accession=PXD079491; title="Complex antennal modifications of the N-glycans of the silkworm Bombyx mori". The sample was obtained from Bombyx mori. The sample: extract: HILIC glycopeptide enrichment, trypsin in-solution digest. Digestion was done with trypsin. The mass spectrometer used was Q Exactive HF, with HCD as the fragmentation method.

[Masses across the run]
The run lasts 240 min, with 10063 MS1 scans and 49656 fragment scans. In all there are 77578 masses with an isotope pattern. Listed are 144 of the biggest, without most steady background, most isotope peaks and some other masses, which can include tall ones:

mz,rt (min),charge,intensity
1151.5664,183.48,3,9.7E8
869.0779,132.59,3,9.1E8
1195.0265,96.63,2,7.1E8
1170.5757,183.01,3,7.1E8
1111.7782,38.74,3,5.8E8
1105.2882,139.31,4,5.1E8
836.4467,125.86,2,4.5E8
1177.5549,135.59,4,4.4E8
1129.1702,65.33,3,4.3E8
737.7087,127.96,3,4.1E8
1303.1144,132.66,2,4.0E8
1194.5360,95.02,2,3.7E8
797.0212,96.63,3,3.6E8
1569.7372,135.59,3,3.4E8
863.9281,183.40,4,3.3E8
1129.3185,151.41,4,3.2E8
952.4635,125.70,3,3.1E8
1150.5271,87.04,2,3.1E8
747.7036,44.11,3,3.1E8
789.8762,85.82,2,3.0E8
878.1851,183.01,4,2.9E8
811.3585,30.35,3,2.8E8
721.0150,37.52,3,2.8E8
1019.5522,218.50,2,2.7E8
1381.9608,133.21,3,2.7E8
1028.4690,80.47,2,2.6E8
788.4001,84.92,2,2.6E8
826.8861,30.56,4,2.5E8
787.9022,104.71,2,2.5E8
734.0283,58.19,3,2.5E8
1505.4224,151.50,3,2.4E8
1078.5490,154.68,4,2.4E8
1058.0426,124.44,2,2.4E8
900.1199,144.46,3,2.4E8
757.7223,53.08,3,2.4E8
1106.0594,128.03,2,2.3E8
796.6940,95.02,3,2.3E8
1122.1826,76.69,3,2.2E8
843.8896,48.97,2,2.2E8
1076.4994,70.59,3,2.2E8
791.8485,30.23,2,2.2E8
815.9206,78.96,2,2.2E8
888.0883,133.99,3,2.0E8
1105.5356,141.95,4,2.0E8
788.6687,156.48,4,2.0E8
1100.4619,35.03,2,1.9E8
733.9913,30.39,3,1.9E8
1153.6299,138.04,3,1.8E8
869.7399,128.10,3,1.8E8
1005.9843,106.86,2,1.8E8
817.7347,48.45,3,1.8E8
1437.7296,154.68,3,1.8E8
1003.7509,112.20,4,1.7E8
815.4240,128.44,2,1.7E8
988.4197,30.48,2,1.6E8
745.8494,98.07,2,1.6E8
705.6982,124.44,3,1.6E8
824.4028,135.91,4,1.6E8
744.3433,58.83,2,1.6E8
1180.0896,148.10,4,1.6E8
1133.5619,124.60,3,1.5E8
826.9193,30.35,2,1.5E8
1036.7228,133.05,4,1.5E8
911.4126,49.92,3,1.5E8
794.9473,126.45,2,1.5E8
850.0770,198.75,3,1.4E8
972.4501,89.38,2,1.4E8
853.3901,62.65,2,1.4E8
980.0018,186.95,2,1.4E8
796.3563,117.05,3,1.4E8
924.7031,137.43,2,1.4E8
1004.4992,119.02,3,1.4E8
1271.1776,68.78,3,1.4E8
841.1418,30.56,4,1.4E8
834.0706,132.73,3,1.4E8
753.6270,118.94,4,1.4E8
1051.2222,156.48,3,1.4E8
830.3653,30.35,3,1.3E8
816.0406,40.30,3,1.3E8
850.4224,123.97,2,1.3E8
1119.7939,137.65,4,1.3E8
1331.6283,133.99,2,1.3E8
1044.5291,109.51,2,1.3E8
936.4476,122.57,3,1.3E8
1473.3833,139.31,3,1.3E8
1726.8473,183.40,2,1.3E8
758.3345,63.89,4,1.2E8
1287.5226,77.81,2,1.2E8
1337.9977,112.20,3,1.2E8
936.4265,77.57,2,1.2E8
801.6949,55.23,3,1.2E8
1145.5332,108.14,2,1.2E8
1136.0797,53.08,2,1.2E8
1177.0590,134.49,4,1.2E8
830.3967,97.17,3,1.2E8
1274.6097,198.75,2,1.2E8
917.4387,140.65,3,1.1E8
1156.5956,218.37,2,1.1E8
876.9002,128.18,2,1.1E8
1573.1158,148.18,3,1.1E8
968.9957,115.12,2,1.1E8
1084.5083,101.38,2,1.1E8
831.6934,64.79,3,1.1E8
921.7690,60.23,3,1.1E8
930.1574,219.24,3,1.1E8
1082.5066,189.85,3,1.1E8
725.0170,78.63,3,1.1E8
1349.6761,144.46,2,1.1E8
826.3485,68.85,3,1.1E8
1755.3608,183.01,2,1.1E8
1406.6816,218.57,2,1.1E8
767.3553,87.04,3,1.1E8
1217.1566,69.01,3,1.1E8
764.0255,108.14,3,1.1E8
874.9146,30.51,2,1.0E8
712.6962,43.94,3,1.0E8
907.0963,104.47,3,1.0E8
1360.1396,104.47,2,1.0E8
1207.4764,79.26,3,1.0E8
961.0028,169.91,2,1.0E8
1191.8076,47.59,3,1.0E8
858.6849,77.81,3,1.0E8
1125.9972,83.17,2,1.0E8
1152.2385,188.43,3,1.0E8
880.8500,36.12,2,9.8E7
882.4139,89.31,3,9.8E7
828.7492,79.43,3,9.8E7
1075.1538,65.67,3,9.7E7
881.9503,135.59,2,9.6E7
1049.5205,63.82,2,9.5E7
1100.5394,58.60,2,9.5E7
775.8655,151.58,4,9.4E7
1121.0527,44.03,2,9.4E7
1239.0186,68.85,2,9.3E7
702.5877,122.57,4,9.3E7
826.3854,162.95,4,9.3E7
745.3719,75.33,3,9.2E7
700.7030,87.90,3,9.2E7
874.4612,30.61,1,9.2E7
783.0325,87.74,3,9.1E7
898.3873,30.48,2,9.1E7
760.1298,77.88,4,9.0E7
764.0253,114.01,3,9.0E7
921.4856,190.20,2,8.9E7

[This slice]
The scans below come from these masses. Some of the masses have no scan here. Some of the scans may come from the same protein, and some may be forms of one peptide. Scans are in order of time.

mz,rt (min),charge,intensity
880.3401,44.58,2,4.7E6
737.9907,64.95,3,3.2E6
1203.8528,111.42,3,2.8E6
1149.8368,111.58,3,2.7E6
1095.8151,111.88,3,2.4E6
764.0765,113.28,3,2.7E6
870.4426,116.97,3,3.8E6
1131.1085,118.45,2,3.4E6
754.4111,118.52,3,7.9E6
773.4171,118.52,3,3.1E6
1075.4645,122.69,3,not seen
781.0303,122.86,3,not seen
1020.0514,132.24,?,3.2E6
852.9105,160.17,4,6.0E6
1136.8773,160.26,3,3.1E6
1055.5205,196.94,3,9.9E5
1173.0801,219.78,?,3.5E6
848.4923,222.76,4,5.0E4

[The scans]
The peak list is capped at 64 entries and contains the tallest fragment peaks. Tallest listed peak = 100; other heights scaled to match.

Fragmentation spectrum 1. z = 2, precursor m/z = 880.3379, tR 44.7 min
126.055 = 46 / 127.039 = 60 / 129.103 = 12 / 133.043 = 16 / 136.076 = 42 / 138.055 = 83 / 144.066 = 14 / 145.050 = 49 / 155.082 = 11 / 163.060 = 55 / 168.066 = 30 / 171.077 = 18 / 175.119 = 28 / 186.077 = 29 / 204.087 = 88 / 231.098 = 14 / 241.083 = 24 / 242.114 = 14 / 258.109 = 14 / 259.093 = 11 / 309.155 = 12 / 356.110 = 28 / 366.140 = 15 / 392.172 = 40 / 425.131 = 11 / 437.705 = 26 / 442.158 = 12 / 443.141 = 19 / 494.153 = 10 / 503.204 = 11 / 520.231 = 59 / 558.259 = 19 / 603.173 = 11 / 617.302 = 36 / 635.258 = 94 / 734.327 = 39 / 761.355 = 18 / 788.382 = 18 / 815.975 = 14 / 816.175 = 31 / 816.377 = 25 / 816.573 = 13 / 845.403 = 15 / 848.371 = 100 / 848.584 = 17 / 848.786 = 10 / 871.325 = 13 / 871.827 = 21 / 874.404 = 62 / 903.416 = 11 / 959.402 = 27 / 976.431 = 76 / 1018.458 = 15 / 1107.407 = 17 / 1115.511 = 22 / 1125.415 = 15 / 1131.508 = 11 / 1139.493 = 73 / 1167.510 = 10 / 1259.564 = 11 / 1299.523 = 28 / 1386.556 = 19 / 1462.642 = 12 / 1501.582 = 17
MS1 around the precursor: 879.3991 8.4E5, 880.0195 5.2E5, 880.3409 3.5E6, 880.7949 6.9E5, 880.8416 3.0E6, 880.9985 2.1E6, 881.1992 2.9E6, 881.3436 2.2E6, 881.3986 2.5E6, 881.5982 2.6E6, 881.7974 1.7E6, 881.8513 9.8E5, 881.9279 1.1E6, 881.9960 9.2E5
Matches:
1) EEDSC[Carbamidomethyl]YQNVDQGC[Carbamidomethyl]R | secure, 99%
From: Ferritin (732949, Q1HQ02)
Explained peaks:
mz,ion
133.04,imm. C(cam)
136.08,imm. Y
175.12,y1
231.10,a2
241.08,b2-H2O
259.09,b2
356.11,b3-H2O
392.17,y3
443.14,b4-H2O
503.20,y4-NH3
520.23,y4
603.17,b5-H2O
635.26,y5
734.33,y6
848.37,y7
871.33,precursor-H2O 2+
871.83,precursor-NH3 2+
959.40,y8-NH3
976.43,y8
1107.41,b9-H2O
1125.42,b9
1139.49,y9
1299.52,y10
1386.56,y11
1501.58,y12

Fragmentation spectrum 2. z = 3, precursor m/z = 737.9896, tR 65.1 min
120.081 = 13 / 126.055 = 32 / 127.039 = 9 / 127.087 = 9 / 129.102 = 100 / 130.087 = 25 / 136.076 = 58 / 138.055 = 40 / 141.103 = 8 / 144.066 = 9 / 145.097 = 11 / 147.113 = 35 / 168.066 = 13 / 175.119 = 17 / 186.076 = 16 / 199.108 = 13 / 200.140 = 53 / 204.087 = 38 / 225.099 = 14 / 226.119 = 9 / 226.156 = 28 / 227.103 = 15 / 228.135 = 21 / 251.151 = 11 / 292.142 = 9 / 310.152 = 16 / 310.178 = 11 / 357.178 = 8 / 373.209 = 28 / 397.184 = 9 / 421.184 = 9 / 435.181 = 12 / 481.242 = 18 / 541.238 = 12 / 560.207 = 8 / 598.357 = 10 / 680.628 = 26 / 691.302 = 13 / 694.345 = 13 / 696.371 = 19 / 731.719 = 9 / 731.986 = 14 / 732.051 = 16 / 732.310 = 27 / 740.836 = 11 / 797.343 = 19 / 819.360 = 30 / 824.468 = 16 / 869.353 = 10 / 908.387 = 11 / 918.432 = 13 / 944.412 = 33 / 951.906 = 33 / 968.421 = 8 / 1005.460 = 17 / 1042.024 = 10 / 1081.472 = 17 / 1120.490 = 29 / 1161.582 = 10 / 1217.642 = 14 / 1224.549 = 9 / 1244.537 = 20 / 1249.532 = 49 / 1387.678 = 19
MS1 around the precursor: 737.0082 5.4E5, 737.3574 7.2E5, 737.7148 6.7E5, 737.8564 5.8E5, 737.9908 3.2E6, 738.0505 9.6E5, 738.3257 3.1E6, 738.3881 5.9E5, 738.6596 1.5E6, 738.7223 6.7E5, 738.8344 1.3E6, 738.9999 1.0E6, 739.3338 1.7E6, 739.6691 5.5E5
Matches:
1) ATHSYGDHVYHFNSDGNYK | secure, 99%
From: Nodal modulator 1 (A0A8R2LWA9)
Explained peaks:
mz,ion
120.08,imm. F
129.10,y1-H2O
130.09,y1-NH3
136.08,imm. Y
145.10,a2
147.11,y1
292.14,b3-H2O
310.15,b3
310.18,y2
397.18,b4
435.18,b8 2+
481.24,y4
541.24,y9 2+
680.63,y17 3+
731.99,precursor-H2O 3+
732.31,precursor-NH3 3+
740.84,y12 2+
797.34,y7
869.35,b8
908.39,y15 2+
944.41,y8
968.42,b9
1081.47,y9
1244.54,y10
Probably mixed in: KPQDNLKPEGEFETPKPEK (3+), giving b2 226.16, y3 373.21, y5 598.36, b6 696.37, b7 824.47, y10 1161.58, y12 1387.68

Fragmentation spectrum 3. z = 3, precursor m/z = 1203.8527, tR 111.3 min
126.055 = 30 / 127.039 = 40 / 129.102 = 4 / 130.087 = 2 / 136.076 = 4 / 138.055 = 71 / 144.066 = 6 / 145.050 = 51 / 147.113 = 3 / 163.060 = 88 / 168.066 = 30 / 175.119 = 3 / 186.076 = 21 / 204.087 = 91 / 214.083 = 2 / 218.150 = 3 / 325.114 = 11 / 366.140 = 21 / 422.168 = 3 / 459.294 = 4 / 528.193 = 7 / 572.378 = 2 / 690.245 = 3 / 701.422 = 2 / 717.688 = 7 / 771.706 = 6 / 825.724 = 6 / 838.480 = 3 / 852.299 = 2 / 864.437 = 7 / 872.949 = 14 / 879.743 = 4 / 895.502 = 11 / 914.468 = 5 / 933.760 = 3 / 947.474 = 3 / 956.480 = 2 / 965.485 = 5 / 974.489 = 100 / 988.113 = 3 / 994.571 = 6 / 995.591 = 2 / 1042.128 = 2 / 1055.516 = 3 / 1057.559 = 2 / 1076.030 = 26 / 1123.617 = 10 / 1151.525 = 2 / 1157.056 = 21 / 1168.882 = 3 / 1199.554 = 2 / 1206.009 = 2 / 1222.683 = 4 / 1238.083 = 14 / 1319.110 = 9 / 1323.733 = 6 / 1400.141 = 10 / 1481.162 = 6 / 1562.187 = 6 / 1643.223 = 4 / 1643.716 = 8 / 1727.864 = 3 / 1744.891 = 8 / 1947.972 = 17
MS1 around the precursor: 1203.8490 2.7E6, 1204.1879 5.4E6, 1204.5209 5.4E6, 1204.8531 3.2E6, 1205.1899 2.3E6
Matches:
1) GSN[Glycan:HexNAc2Hex9]YTVEVGHEIGALAK | probable, 90%
From: Ferritin (732949, Q1HQ02)
Explained peaks:
mz,ion
129.10,y1-H2O
130.09,y1-NH3
136.08,imm. Y
138.06,HexNAc fragment
144.07,HexNAc fragment
147.11,y1
168.07,HexNAc-2H2O
186.08,HexNAc-H2O
204.09,HexNAc
218.15,y2
366.14,HexHexNAc
422.17,b4
459.29,y5
528.19,Hex2HexNAc
572.38,y6
701.42,y7
717.69,Y2 3+
771.71,Y3 3+
825.72,Y4 3+
838.48,y8
872.95,Y0 2+
879.74,Y5 3+
895.50,y9
974.49,Y1 2+
994.57,y10
1076.03,Y2 2+
1123.62,y11
1157.06,Y3 2+
1222.68,y12
1238.08,Y4 2+
1319.11,Y5 2+
1323.73,y13
1744.89,Y0
1947.97,Y1

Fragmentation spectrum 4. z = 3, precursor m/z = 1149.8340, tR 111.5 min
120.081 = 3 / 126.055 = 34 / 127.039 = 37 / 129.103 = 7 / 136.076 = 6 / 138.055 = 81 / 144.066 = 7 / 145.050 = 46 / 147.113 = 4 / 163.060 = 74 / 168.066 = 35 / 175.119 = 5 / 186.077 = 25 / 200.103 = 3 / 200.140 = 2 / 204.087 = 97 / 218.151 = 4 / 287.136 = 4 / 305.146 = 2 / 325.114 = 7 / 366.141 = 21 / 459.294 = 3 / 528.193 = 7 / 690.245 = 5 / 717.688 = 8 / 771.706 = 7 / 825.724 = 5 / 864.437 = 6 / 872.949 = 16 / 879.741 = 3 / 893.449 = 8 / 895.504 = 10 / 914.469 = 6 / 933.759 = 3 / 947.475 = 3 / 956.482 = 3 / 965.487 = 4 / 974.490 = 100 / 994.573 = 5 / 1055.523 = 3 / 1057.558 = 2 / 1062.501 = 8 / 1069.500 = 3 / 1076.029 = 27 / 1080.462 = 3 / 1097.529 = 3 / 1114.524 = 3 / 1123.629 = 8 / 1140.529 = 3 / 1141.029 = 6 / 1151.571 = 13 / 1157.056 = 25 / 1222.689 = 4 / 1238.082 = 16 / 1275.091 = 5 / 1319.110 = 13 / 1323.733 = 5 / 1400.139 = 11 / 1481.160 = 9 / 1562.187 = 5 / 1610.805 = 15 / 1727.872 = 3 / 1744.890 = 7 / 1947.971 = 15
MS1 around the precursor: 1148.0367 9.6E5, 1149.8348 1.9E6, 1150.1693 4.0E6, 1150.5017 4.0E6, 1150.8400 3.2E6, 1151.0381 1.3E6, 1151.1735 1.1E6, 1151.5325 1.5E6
Matches:
1) GSN[Glycan:HexNAc2Hex8]YTVEVGHEIGALAK | probable, 90%
From: Ferritin (732949, Q1HQ02)
Explained peaks:
mz,ion
129.10,y1-H2O
136.08,imm. Y
138.06,HexNAc fragment
144.07,HexNAc fragment
147.11,y1
168.07,HexNAc-2H2O
186.08,HexNAc-H2O
200.14,y2-H2O
204.09,HexNAc
218.15,y2
366.14,HexHexNAc
459.29,y5
528.19,Hex2HexNAc
717.69,Y2 3+
771.71,Y3 3+
825.72,Y4 3+
872.95,Y0 2+
879.74,Y5 3+
895.50,y9
974.49,Y1 2+
994.57,y10
1076.03,Y2 2+
1123.63,y11
1157.06,Y3 2+
1222.69,y12
1238.08,Y4 2+
1319.11,Y5 2+
1323.73,y13
1744.89,Y0
1947.97,Y1

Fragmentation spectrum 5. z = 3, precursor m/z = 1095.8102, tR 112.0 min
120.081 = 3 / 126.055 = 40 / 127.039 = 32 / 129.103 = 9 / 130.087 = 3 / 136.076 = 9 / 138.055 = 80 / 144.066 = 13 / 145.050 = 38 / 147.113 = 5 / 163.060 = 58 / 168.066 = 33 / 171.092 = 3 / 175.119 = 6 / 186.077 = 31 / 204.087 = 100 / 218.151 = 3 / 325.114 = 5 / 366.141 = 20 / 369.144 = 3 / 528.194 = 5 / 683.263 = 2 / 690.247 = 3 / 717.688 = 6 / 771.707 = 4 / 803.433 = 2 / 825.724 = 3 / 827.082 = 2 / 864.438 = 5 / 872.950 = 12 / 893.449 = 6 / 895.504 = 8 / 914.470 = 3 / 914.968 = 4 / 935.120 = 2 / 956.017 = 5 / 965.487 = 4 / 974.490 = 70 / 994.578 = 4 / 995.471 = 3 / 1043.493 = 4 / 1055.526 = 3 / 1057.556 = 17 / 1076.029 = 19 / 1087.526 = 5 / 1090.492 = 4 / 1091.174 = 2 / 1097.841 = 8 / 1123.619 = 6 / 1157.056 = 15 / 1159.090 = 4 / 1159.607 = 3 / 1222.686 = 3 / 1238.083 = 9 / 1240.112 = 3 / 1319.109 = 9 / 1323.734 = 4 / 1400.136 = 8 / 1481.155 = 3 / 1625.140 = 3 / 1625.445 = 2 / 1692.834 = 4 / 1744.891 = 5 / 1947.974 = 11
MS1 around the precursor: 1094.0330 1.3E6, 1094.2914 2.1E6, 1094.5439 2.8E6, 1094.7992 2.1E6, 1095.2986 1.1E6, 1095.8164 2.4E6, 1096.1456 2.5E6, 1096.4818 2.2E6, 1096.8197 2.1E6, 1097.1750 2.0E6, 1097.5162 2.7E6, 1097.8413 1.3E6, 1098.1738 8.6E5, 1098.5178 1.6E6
Matches:
1) GSN[Glycan:HexNAc2Hex7]YTVEVGHEIGALAK | probable, 90%
From: Ferritin (732949, Q1HQ02)
Explained peaks:
mz,ion
129.10,y1-H2O
130.09,y1-NH3
136.08,imm. Y
138.06,HexNAc fragment
144.07,HexNAc fragment
147.11,y1
168.07,HexNAc-2H2O
186.08,HexNAc-H2O
204.09,HexNAc
218.15,y2
366.14,HexHexNAc
528.19,Hex2HexNAc
717.69,Y2 3+
771.71,Y3 3+
825.72,Y4 3+
872.95,Y0 2+
895.50,y9
974.49,Y1 2+
994.58,y10
1076.03,Y2 2+
1123.62,y11
1157.06,Y3 2+
1222.69,y12
1238.08,Y4 2+
1319.11,Y5 2+
1323.73,y13
1744.89,Y0
1947.97,Y1

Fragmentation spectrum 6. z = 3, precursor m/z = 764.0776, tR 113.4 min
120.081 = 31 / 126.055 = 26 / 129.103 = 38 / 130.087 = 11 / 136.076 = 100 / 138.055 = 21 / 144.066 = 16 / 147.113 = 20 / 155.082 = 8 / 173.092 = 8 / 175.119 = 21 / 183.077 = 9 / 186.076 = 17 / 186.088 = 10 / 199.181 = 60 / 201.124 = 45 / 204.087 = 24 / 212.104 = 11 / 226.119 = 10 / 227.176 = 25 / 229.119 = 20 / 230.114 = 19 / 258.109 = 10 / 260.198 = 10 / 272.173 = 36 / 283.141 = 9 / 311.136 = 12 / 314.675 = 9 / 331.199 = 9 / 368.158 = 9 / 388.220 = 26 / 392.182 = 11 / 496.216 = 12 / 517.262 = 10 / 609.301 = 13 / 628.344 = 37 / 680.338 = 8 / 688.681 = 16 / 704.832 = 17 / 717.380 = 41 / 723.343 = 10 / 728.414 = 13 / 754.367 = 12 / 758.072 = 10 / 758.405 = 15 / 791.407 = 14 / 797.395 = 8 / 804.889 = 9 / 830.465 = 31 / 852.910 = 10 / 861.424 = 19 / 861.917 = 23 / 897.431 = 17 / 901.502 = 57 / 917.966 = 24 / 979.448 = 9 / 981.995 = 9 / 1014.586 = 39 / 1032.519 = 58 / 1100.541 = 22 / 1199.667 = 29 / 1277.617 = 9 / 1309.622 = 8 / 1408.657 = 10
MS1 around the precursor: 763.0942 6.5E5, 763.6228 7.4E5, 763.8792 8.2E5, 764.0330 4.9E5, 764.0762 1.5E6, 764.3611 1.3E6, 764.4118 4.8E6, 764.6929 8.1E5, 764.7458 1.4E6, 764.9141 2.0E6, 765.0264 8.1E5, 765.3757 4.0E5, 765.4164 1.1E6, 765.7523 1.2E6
Matches:
1) IITQLQDNENEKDVQYVLK | probable, 90%
From: Myb-binding protein 1A (A0A8R2ANB8)
Explained peaks:
mz,ion
129.10,y1-H2O
130.09,y1-NH3
136.08,imm. Y
147.11,y1
199.18,a2
227.18,b2
260.20,y2
688.68,y17 3+
758.07,precursor-H2O 3+
758.41,precursor-H2O 3+ iso1
797.40,y13 2+
852.91,y14-NH3 2+
861.42,y14 2+
917.97,y15 2+
982.00,y16 2+
1032.52,y17 2+
Probably mixed in: EAGAGQLAISLEGPSK (2+), giving b3 258.11, y3 331.20, y4 388.22, y5 517.26, y7 717.38, y8 830.47, y9 901.50, y10 1014.59, y12 1199.67

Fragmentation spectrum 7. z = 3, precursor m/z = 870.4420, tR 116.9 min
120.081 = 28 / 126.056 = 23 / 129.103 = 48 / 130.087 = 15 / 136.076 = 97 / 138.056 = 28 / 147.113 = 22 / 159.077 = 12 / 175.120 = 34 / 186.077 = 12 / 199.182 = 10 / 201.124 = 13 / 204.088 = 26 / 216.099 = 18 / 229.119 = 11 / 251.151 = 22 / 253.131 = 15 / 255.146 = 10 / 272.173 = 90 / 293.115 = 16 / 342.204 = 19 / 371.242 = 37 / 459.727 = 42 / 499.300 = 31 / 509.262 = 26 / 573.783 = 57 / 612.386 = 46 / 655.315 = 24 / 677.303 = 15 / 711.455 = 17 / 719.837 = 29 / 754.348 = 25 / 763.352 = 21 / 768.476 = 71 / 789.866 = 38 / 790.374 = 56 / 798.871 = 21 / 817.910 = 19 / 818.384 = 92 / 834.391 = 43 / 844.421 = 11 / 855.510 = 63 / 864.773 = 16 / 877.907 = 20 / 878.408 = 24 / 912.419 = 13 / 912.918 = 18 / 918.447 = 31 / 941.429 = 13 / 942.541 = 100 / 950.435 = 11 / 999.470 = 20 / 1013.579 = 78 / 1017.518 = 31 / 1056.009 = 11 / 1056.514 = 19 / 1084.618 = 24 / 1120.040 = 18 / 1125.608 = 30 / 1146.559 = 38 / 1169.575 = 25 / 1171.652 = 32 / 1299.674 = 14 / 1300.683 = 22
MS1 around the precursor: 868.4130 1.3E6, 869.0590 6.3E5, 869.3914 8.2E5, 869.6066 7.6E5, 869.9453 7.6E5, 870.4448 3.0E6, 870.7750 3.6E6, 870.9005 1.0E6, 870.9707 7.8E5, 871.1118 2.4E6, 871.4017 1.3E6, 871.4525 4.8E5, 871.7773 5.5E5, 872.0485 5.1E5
Matches:
1) LHSSHDIQVEYESAASSGVLQVPR | secure, 99%
From: Nodal modulator 1 (A0A8R2LWA9)
Explained peaks:
mz,ion
136.08,imm. Y
159.08,internal SA
175.12,y1
201.12,internal DI-CO
229.12,internal DI
251.15,b2
255.15,y2-NH3
272.17,y2
293.12,internal EY
371.24,y3
459.73,b8 2+
499.30,y4
509.26,b9 2+
573.78,b10 2+
612.39,y5
655.32,b11 2+
677.30,b6
711.46,y6
719.84,b12 2+
754.35,b13-H2O 2+
763.35,b13 2+
768.48,y7
789.87,b14-H2O 2+
790.37,b14-H2O 2+ iso1
798.87,b14 2+
834.39,b15 2+
855.51,y8
864.77,precursor-NH3 3+
877.91,b16 2+
878.41,b16 2+ iso1
912.42,b17-H2O 2+
912.92,b17-NH3 2+
918.45,b8
941.43,b18-NH3 2+
942.54,y9
999.47,b19 2+
1013.58,y10
1017.52,b9
1056.01,b20 2+
1056.51,b20 2+ iso1
1084.62,y11
1120.04,b21 2+
1146.56,b10
1169.58,b22 2+
1171.65,y12
1300.68,y13

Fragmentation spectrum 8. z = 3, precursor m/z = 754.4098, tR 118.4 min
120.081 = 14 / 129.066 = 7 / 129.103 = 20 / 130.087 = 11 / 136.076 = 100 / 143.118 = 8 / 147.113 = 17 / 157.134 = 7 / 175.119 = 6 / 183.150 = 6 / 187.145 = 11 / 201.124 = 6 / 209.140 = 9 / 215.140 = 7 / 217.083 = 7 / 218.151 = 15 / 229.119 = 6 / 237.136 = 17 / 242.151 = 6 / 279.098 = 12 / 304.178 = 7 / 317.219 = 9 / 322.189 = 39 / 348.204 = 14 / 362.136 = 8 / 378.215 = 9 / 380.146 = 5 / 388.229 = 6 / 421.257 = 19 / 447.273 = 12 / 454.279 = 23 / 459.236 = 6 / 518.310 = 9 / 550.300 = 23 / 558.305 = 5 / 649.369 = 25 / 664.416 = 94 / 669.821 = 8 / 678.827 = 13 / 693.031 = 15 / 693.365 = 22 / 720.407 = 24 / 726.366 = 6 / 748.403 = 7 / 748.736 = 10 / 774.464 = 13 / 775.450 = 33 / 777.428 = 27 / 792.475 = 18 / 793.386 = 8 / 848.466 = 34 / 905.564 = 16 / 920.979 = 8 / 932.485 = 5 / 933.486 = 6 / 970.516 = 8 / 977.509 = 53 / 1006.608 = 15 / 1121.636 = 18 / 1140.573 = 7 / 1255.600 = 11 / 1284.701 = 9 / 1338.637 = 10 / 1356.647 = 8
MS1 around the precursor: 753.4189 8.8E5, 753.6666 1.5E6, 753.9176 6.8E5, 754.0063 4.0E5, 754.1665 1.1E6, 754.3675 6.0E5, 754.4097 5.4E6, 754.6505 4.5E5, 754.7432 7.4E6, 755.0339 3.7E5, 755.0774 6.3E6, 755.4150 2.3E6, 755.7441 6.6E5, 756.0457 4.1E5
Matches:
1) AIHVEVAGAEYDTLQPIHVAK | secure, 99%
From: Electron transfer flavoprotein subunit beta (692811, Q2F6A1)
Explained peaks:
mz,ion
129.07,internal AG
129.10,y1-H2O
130.09,y1-NH3
136.08,imm. Y
147.11,y1
157.13,a2
187.15,internal TL-CO
201.12,y2-NH3
209.14,internal HV-CO
215.14,internal TL
217.08,internal DT
218.15,y2
229.12,internal VE
237.14,internal HV
242.15,internal LQ
279.10,internal YD
304.18,b3-H2O
317.22,y3
322.19,b3
348.20,internal PIH
362.14,internal YDT-H2O
380.15,internal YDT
388.23,y7-NH3 2+
421.26,b4
447.27,internal PIHV
454.28,y4
518.31,internal PIHVA
550.30,b5
649.37,b6
664.42,y6
669.82,b13-H2O 2+
678.83,b13 2+
693.03,y19 3+
693.37,y19 3+ iso1
720.41,b7
726.37,b14-H2O 2+
748.40,precursor-H2O 3+
748.74,precursor-NH3 3+
775.45,y7-NH3
777.43,b8
792.48,y7
848.47,b9
905.56,y8
920.98,y17 2+
970.52,y18 2+
977.51,b10
1006.61,y9
1121.64,y10
1140.57,b11
1255.60,b12
1284.70,y11
1338.64,b13-H2O
1356.65,b13

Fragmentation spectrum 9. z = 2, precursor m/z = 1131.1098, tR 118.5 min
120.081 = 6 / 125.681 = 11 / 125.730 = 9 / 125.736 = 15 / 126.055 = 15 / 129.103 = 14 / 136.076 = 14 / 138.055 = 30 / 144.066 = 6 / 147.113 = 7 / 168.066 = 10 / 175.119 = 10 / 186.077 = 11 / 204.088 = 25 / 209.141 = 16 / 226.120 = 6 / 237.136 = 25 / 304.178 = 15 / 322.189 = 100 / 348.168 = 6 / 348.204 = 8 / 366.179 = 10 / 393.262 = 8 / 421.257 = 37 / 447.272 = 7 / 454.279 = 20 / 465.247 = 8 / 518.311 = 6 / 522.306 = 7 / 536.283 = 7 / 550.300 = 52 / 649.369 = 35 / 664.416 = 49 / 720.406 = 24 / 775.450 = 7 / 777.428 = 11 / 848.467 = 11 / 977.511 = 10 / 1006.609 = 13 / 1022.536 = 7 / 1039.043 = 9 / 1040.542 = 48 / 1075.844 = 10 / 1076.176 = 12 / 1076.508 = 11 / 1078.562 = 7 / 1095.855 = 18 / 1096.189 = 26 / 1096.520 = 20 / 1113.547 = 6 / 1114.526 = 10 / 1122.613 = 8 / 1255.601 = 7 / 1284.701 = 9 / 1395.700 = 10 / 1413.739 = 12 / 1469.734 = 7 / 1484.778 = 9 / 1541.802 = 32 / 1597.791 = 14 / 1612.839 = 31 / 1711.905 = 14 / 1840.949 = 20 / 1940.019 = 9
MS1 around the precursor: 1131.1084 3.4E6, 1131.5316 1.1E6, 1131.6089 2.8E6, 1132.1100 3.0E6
Same neutral mass as scan 8, in a different charge state and at about the same time. Shared peaks include that scan's b9, b10, b12, y1, y4, y6, y9 and y11.
Matches:
1) AIHVEVAGAEYDTLQPIHVAK | secure, 99%
From: Electron transfer flavoprotein subunit beta (692811, Q2F6A1)
Explained peaks:
mz,ion
129.10,y1-H2O
136.08,imm. Y
147.11,y1
209.14,internal HV-CO
226.12,internal QP
237.14,internal HV
304.18,b3-H2O
322.19,b3
348.17,internal HVE-H2O
348.20,internal PIH
366.18,internal HVE
393.26,a4
421.26,b4
447.27,internal PIHV
454.28,y4
465.25,internal HVEV
518.31,internal PIHVA
522.31,a5
550.30,b5
649.37,b6
664.42,y6
720.41,b7
775.45,y7-NH3
777.43,b8
848.47,b9
977.51,b10
1006.61,y9
1022.54,b19 2+
1039.04,y19 2+
1255.60,b12
1284.70,y11
1413.74,y12
1469.73,b14
1484.78,y13
1541.80,y14
1597.79,b15
1612.84,y15
1711.91,y16
1840.95,y17
1940.02,y18

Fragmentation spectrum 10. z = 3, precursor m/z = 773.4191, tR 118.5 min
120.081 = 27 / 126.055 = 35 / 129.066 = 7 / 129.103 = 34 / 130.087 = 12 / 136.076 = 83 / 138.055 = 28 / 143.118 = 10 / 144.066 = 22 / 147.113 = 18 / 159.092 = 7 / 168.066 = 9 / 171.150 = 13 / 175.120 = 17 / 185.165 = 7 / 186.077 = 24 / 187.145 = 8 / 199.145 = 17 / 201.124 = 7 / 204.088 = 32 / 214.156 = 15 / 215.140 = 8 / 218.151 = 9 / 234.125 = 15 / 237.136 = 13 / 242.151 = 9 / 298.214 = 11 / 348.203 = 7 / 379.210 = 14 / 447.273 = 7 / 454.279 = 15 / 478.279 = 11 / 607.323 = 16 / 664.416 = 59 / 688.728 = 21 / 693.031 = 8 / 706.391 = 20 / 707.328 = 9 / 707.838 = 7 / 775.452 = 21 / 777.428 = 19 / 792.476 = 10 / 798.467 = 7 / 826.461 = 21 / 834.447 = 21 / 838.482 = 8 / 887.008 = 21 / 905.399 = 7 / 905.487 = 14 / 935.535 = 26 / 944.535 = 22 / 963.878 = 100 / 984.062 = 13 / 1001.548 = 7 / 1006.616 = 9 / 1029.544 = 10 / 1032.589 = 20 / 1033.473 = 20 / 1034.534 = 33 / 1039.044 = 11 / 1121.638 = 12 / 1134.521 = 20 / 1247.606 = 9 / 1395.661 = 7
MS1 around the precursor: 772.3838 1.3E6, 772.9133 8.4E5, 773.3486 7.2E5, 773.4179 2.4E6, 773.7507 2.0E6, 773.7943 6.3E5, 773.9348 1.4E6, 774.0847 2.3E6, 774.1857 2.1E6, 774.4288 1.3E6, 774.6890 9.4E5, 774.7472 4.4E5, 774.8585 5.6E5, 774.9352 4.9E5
Compared with scan 8, the neutral mass is about 57.03 Da heavier. Recurring here: that scan's y1, y2, y4, y6, y7, y9, y10 and y19 3+. Moved by the same mass: scan 8's b3 to 379.21, b4 to 478.28, b5 to 607.32, b6 to 706.39, b7 to 777.43.
Matches:
1) [Carbamidomethyl]-AIHVEVAGAEYDTLQPIHVAK | favoured, 80%
From: Electron transfer flavoprotein subunit beta (692811, Q2F6A1), if the peptide is right
Explained peaks:
mz,ion
129.07,b1
129.10,y1-H2O
130.09,y1-NH3
136.08,imm. Y
147.11,y1
201.12,y2-NH3
214.16,a2
218.15,y2
242.15,b2
348.20,internal PIH
379.21,b3
447.27,internal PIHV
454.28,y4
478.28,b4
607.32,b5
664.42,y6
693.03,y19 3+
706.39,b6
775.45,y7-NH3
777.43,b7
792.48,y7
834.45,b8
905.49,b9
1006.62,y9
1034.53,b10
1039.04,y19 2+
1121.64,y10
1395.66,b13-H2O

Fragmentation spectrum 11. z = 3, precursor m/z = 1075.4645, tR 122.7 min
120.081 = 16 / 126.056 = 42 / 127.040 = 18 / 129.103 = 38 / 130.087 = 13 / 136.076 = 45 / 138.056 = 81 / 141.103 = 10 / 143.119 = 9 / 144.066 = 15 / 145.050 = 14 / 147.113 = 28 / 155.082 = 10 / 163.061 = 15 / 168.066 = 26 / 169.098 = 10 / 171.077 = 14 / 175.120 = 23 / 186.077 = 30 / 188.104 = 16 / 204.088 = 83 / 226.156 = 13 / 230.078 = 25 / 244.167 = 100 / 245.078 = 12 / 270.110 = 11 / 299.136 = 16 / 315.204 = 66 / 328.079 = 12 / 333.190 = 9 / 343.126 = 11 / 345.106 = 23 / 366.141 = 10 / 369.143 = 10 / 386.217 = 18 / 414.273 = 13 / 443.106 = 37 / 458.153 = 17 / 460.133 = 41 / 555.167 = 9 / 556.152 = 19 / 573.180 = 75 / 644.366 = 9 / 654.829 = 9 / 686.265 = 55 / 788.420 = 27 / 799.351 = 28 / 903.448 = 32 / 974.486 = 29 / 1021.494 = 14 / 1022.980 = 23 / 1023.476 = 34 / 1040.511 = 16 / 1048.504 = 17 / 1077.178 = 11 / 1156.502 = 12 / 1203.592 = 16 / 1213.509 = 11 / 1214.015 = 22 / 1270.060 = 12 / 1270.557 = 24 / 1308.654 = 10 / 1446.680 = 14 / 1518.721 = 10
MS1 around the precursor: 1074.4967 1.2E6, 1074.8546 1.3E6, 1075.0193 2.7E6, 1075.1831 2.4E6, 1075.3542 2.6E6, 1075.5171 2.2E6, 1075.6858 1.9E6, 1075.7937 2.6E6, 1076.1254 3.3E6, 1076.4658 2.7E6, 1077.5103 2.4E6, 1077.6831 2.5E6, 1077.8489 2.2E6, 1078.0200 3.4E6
Matches:
1) [Acetyl]-ADNDDLLDYEDEEQADQQTADGSTEVAPK | secure, 99%
From: RNA helicase (A0A8R1WLU6)
Explained peaks:
mz,ion
129.10,y1-H2O
130.09,y1-NH3
136.08,imm. Y
141.10,internal AP-CO
147.11,y1
169.10,internal AP
226.16,y2-H2O
230.08,internal DN
244.17,y2
245.08,internal ED
315.20,y3
343.13,b3
345.11,internal DND
414.27,y4
458.15,b4
460.13,internal DNDD
555.17,b5-H2O
556.15,b5-NH3
573.18,b5
644.37,y6
686.27,b6
788.42,y8
799.35,b7
903.45,y9
974.49,y10
1203.59,y12
1213.51,y22 2+
1214.02,y22 2+ iso1
1270.06,y23 2+
1270.56,y23 2+ iso1
1446.68,y14

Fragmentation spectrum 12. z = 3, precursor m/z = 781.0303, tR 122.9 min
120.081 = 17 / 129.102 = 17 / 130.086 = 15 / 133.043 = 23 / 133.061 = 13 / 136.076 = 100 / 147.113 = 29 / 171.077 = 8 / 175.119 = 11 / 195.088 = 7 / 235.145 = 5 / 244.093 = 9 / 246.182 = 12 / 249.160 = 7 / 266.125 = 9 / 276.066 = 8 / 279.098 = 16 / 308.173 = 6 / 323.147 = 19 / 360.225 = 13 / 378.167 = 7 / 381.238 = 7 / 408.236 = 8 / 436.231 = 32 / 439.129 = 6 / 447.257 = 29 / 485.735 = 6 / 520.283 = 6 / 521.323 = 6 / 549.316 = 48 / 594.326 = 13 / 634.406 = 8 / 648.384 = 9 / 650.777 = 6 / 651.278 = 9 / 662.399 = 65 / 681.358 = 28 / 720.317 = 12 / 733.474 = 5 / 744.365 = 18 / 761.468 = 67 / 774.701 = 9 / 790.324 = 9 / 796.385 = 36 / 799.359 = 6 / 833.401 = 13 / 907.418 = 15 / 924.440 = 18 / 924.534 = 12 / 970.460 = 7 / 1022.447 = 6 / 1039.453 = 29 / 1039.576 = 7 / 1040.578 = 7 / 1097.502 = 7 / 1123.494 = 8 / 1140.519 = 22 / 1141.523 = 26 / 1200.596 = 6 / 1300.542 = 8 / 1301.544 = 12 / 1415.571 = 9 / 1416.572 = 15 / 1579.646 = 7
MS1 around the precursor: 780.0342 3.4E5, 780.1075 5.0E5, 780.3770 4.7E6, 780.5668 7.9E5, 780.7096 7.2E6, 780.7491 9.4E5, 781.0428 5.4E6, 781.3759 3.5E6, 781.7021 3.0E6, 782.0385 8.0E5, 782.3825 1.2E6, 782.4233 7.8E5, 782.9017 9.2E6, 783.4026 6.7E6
Matches:
1) IYC[Carbamidomethyl]GHISYEFTHLESEAER | probable, 90%
From: Transketolase-like pyrimidine-binding domain-containing protein (A0A8R1WFF6)
Explained peaks:
mz,ion
120.08,imm. F
133.04,imm. C(cam)
136.08,imm. Y
175.12,y1
249.16,a2
485.74,y8 2+
720.32,y6
799.36,y13 2+
833.40,y7
924.44,y15 2+
970.46,y8
1123.49,b9
Probably mixed in: GAHGIIIVYDC[Carbamidomethyl]TDQDSFSNVK (3+), giving y1 147.11, y2 246.18, b3 266.13, b4 323.15, y3 360.23, b5 436.23, y4 447.26, b6 549.32, y5 594.33, b7 662.40, y6 681.36, b8 761.47, y7 796.39, b9 924.53, y10 1140.52, y11 1300.54, y12 1415.57

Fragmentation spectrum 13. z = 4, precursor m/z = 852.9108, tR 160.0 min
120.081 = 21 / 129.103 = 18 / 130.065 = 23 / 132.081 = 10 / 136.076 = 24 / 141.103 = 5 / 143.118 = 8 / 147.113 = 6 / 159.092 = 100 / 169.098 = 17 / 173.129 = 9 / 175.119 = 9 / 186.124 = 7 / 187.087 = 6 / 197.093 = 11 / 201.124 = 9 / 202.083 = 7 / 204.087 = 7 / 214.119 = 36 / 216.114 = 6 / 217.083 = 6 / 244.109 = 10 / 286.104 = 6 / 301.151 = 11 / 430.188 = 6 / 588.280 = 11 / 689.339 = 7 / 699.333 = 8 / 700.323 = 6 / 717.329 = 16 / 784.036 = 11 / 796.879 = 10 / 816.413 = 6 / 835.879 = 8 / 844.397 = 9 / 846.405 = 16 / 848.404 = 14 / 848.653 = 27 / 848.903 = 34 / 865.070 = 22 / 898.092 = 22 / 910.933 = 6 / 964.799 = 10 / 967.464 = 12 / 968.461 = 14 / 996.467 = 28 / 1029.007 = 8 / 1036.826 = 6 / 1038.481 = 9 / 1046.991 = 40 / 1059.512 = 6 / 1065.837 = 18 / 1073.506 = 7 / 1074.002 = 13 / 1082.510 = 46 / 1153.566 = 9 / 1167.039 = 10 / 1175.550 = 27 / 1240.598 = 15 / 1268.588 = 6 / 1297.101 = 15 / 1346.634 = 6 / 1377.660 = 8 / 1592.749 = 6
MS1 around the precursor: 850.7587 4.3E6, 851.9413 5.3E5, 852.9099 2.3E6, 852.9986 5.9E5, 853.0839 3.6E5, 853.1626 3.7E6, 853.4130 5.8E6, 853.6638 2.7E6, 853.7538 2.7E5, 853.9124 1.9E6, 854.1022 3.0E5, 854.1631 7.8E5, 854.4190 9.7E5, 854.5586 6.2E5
Matches:
1) VNSSESIVGWWATGNEVTNHSSVIHEYYSR | secure, 99%
From: Eukaryotic translation initiation factor 3 subunit F (eIF3-S5, A3QVV1)
Explained peaks:
mz,ion
136.08,imm. Y
159.09,imm. W
173.13,internal SI-CO
175.12,y1
186.12,a2
197.09,b2-NH3
201.12,internal SI
202.08,internal NS
214.12,b2
216.11,internal GW-CO
217.08,internal SE
244.11,internal GW
301.15,b3
430.19,internal GWW
588.28,y4
689.34,y11 2+
699.33,b7-H2O
700.32,b7-NH3
784.04,y20 3+
796.88,y13 2+
816.41,b8
846.41,y14 2+
848.40,precursor-H2O 4+
848.65,precursor-NH3 4+
848.90,precursor-NH3 4+ iso1
865.07,y22 3+
898.09,b25 3+
910.93,y15 2+
964.80,y25 3+
967.46,y7
968.46,y7 iso1
996.47,y17 2+
1036.83,y27 3+
1038.48,y18-NH3 2+
1046.99,y18 2+
1059.51,b10
1065.84,y28 3+
1073.51,y19-H2O 2+
1074.00,y19-NH3 2+
1082.51,y19 2+
1153.57,y9
1167.04,y20-NH3 2+
1175.55,y20 2+
1240.60,y10
1268.59,y21 2+
1297.10,y22 2+
1346.63,b25 2+
1377.66,y11
1592.75,y13

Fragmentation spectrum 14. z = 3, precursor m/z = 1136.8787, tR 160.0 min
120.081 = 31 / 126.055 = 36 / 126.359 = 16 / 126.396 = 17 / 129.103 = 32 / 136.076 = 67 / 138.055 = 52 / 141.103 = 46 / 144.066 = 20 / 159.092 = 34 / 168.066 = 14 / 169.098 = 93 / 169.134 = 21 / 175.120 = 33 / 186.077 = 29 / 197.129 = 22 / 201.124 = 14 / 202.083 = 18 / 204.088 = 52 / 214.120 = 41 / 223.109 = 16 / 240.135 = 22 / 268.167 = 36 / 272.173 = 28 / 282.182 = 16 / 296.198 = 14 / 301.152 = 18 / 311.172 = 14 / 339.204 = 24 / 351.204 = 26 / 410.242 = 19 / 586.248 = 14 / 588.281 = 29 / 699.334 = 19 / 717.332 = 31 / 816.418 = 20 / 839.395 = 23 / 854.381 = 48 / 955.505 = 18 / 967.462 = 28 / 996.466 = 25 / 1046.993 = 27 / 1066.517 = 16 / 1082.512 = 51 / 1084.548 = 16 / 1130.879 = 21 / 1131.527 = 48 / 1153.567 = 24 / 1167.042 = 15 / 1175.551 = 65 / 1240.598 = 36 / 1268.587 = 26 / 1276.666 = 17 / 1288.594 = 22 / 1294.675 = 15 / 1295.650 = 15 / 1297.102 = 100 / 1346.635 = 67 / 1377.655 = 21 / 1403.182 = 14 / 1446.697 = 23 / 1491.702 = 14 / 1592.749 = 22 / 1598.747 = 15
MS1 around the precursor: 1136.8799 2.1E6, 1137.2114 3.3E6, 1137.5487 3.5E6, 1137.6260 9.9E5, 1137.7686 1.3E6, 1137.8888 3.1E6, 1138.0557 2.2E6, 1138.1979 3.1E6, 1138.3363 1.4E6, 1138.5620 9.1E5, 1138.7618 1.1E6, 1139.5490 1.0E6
Same neutral mass as scan 13, in a different charge state and at about the same time. The peaks in common include that scan's y11, y13, y17 2+, y18 2+, y19 2+, y20 2+, y21 2+ and y22 2+.
Matches:
1) VNSSESIVGWWATGNEVTNHSSVIHEYYSR | secure, 99%
From: Eukaryotic translation initiation factor 3 subunit F (eIF3-S5, A3QVV1)
Explained peaks:
mz,ion
136.08,imm. Y
159.09,imm. W
175.12,y1
201.12,internal SI
202.08,internal NS
214.12,b2
301.15,b3
586.25,b6-H2O
588.28,y4
699.33,b7-H2O
816.42,b8
854.38,y6
967.46,y7
996.47,y17 2+
1046.99,y18 2+
1082.51,y19 2+
1130.88,precursor-H2O 3+
1153.57,y9
1167.04,y20-NH3 2+
1175.55,y20 2+
1240.60,y10
1268.59,y21 2+
1288.59,y22-NH3 2+
1297.10,y22 2+
1346.64,b25 2+
1377.66,y11
1403.18,y24 2+
1446.70,y25 2+
1491.70,y12
1592.75,y13

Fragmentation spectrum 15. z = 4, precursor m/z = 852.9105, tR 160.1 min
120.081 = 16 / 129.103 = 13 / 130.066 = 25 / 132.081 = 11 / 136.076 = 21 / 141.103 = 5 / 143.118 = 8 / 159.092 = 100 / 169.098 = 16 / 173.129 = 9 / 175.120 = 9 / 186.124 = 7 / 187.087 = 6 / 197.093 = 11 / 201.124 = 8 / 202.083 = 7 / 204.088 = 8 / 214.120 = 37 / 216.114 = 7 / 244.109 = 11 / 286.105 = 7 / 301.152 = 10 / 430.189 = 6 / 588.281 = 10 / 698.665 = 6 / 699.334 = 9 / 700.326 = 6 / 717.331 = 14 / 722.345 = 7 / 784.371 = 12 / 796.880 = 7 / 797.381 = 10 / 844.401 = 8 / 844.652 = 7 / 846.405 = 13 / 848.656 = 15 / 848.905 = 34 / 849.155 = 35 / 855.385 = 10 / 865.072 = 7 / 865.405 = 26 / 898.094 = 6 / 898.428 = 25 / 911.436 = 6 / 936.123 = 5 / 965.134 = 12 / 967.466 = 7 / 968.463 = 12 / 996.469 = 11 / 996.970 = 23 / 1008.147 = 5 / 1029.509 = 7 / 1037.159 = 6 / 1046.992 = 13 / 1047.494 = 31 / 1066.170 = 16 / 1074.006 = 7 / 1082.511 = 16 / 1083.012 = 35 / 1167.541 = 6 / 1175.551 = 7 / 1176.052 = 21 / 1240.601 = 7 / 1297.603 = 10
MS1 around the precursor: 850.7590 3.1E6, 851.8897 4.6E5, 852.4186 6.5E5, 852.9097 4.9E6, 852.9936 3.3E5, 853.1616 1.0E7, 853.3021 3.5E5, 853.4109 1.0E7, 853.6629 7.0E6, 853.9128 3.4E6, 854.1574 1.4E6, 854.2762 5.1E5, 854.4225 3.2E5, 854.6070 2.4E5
Same precursor as scan 13 and at about the same time. Recurring here: that scan's y7, y10, y13 2+, y17 2+, y18 2+, y19 2+, y20 2+ and y22 3+.
Matches:
1) VNSSESIVGWWATGNEVTNHSSVIHEYYSR | secure, 99%
From: Eukaryotic translation initiation factor 3 subunit F (eIF3-S5, A3QVV1)
Explained peaks:
mz,ion
136.08,imm. Y
159.09,imm. W
175.12,y1
186.12,a2
197.09,b2-NH3
214.12,b2
301.15,b3
430.19,internal GWW
588.28,y4
699.33,b7-H2O
796.88,y13 2+
797.38,y13 2+ iso1
848.66,precursor-NH3 4+
848.91,precursor-NH3 4+ iso1
849.16,precursor-NH3 4+ iso2
865.07,y22 3+
898.09,b25 3+
967.47,y7
996.47,y17 2+
996.97,y17 2+ iso1
1046.99,y18 2+
1047.49,y18 2+ iso1
1074.01,y19-NH3 2+
1082.51,y19 2+
1083.01,y19 2+ iso1
1175.55,y20 2+
1240.60,y10

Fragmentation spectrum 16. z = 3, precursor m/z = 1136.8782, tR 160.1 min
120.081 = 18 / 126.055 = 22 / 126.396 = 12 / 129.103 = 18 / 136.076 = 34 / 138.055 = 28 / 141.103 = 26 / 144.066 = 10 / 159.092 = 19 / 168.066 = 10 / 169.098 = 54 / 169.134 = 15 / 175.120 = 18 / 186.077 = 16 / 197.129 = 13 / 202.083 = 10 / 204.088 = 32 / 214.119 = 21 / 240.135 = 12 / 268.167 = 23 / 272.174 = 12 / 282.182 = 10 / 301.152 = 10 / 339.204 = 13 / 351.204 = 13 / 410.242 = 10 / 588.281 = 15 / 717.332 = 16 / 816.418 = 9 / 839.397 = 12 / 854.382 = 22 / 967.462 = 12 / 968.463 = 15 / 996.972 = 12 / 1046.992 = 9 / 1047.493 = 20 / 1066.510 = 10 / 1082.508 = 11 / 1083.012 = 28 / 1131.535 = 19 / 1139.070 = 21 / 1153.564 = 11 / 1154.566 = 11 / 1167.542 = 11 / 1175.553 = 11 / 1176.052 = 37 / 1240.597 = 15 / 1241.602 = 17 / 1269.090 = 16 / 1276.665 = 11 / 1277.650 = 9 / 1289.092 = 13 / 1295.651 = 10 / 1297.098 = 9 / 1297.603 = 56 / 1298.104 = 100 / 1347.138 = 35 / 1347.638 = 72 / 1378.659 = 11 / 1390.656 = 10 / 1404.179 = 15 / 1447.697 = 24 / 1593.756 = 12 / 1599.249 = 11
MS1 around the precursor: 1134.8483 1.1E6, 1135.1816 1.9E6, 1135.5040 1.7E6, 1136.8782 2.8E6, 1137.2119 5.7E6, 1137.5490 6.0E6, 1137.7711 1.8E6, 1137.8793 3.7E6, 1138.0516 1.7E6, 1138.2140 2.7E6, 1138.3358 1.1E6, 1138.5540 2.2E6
Same neutral mass as scan 15, in a different charge state and at about the same time. Recurring here: that scan's b3, y1, y4, y7, y10, y18 2+, y19 2+ and y20 2+.
Matches:
1) VNSSESIVGWWATGNEVTNHSSVIHEYYSR | probable, 90%
From: Eukaryotic translation initiation factor 3 subunit F (eIF3-S5, A3QVV1)
Explained peaks:
mz,ion
136.08,imm. Y
159.09,imm. W
175.12,y1
214.12,b2
301.15,b3
588.28,y4
816.42,b8
854.38,y6
967.46,y7
1046.99,y18 2+
1047.49,y18 2+ iso1
1082.51,y19 2+
1153.56,y9
1154.57,y9 iso1
1175.55,y20 2+
1240.60,y10
1241.60,y10 iso1
1297.10,y22 2+

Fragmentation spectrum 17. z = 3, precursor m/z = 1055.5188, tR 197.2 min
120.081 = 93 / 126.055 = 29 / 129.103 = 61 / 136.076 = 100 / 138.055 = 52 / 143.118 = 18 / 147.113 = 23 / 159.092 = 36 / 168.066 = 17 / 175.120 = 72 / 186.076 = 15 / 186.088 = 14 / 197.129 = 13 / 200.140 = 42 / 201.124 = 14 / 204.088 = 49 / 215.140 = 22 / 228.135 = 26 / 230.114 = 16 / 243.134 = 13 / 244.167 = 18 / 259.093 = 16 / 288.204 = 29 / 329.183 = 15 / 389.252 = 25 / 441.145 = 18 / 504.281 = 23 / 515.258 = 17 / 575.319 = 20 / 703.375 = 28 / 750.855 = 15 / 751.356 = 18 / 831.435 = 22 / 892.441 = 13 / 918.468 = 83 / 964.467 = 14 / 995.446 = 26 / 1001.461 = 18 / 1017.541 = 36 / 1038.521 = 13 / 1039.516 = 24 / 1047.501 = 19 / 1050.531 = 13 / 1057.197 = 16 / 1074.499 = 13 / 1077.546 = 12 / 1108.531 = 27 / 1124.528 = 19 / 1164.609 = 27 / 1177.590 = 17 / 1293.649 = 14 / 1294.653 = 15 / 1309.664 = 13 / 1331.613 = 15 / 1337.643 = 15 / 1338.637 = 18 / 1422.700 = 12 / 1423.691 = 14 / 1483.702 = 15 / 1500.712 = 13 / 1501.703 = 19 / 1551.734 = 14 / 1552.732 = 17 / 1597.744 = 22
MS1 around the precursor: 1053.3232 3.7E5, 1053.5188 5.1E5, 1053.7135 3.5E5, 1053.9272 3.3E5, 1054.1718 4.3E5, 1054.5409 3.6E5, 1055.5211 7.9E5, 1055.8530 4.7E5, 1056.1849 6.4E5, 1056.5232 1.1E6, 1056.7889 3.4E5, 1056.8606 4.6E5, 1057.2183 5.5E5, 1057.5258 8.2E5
Matches:
1) NSDLLHDAEITQYIEEEFVSQQADTIR | secure, 99%
From: Ferritin (732949, Q1HQ02)
Explained peaks:
mz,ion
120.08,imm. F
136.08,imm. Y
175.12,y1
197.13,internal IT-H2O
215.14,internal IT
230.11,internal TQ
243.13,internal EI
259.09,internal EE
288.20,y2
389.25,y3
504.28,y4
575.32,y5
703.38,y6
750.86,b13 2+
751.36,b13 2+ iso1
831.44,y7
918.47,y8
995.45,b9
1017.54,y9
1074.50,b18 2+
1108.53,b10
1164.61,y10
1293.65,y11
1294.65,y11 iso1
1337.64,b12
1338.64,b12 iso1
1422.70,y12
1423.69,y12 iso1
1500.71,b13
1501.70,b13 iso1
1551.73,y13
1552.73,y13 iso1

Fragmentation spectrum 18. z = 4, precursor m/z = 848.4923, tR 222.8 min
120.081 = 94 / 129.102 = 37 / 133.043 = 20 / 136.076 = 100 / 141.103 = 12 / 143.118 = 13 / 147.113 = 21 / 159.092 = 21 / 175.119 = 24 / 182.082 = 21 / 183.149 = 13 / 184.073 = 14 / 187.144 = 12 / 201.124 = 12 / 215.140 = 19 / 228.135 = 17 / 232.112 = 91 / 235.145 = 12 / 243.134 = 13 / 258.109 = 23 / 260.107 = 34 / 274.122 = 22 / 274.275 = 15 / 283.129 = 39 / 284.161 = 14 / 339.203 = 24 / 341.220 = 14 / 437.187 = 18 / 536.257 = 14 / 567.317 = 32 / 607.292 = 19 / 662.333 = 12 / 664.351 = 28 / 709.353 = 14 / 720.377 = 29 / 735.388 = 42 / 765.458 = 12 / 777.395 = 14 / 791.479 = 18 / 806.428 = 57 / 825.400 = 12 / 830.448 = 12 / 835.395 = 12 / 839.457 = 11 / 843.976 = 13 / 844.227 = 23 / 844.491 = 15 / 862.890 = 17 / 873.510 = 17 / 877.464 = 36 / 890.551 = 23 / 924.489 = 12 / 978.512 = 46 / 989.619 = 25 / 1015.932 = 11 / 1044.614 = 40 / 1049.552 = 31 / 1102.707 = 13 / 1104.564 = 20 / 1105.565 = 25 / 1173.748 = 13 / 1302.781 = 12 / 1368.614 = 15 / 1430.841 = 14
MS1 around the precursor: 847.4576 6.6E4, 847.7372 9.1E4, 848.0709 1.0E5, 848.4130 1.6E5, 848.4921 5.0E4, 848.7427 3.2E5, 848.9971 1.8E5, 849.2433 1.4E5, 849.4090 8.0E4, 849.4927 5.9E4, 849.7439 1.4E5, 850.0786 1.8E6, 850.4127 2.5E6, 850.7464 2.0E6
Matches:
1) C[Carbamidomethyl]VSTLLELIQTKVNYVVQEAIVVIKDIFR | probable, 90%
From: AP complex subunit beta (A0A8R1WL72)
Explained peaks:
mz,ion
120.08,imm. F
133.04,a1
136.08,imm. Y
175.12,y1
232.11,a2
260.11,b2
765.46,y13 2+
791.48,y6
843.98,precursor-H2O 4+
844.23,precursor-NH3 4+
890.55,y7
989.62,y8
1044.61,y27 3+
1102.71,y9
1173.75,y10
1302.78,y11
1430.84,y12

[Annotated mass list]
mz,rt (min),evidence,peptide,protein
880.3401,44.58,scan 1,EEDSC[Carbamidomethyl]YQNVDQGC[Carbamidomethyl]R,Ferritin (Q1HQ02)
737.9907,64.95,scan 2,ATHSYGDHVYHFNSDGNYK,Nodal modulator 1 (A0A8R2LWA9)
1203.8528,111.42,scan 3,GSN[Glycan:HexNAc2Hex9]YTVEVGHEIGALAK,Ferritin (Q1HQ02)
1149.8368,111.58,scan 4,GSN[Glycan:HexNAc2Hex8]YTVEVGHEIGALAK,Ferritin (Q1HQ02)
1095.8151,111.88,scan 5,GSN[Glycan:HexNAc2Hex7]YTVEVGHEIGALAK,Ferritin (Q1HQ02)
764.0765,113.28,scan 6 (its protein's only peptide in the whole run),IITQLQDNENEKDVQYVLK,Myb-binding protein 1A (A0A8R2ANB8) (rests on one peptide)
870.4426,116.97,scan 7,LHSSHDIQVEYESAASSGVLQVPR,Nodal modulator 1 (A0A8R2LWA9)
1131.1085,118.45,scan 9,AIHVEVAGAEYDTLQPIHVAK,Electron transfer flavoprotein subunit beta (Q2F6A1)
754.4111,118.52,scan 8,AIHVEVAGAEYDTLQPIHVAK,Electron transfer flavoprotein subunit beta (Q2F6A1)
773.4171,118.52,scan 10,[Carbamidomethyl]-AIHVEVAGAEYDTLQPIHVAK (uncertain),"Electron transfer flavoprotein subunit beta (Q2F6A1), if the peptide is right"
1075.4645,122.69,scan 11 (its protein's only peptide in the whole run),[Acetyl]-ADNDDLLDYEDEEQADQQTADGSTEVAPK,RNA helicase (A0A8R1WLU6) (rests on one peptide)
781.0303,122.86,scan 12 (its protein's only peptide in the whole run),IYC[Carbamidomethyl]GHISYEFTHLESEAER,Transketolase-like pyrimidine-binding domain-containing protein (A0A8R1WFF6) (rests on one peptide)
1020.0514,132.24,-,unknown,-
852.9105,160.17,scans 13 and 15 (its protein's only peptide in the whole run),VNSSESIVGWWATGNEVTNHSSVIHEYYSR,eIF3-S5 (rests on one peptide)
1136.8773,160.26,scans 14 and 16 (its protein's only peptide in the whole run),VNSSESIVGWWATGNEVTNHSSVIHEYYSR,eIF3-S5 (rests on one peptide)
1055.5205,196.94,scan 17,NSDLLHDAEITQYIEEEFVSQQADTIR,Ferritin (Q1HQ02)
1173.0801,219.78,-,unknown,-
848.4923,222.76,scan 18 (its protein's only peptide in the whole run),C[Carbamidomethyl]VSTLLELIQTKVNYVVQEAIVVIKDIFR,AP complex subunit beta (A0A8R1WL72) (rests on one peptide)

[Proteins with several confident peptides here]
- Scans 1, 3, 4, 5 and 17: 3 peptides of Ferritin (732949, Q1HQ02). These scans cover residues 18-31, 129-145 and 167-193 of its 229 residues.
- Scans 2 and 7: 2 peptides of Nodal modulator 1 (A0A8R2LWA9). These scans cover residues 578-601 and 1070-1088 of its 1151 residues.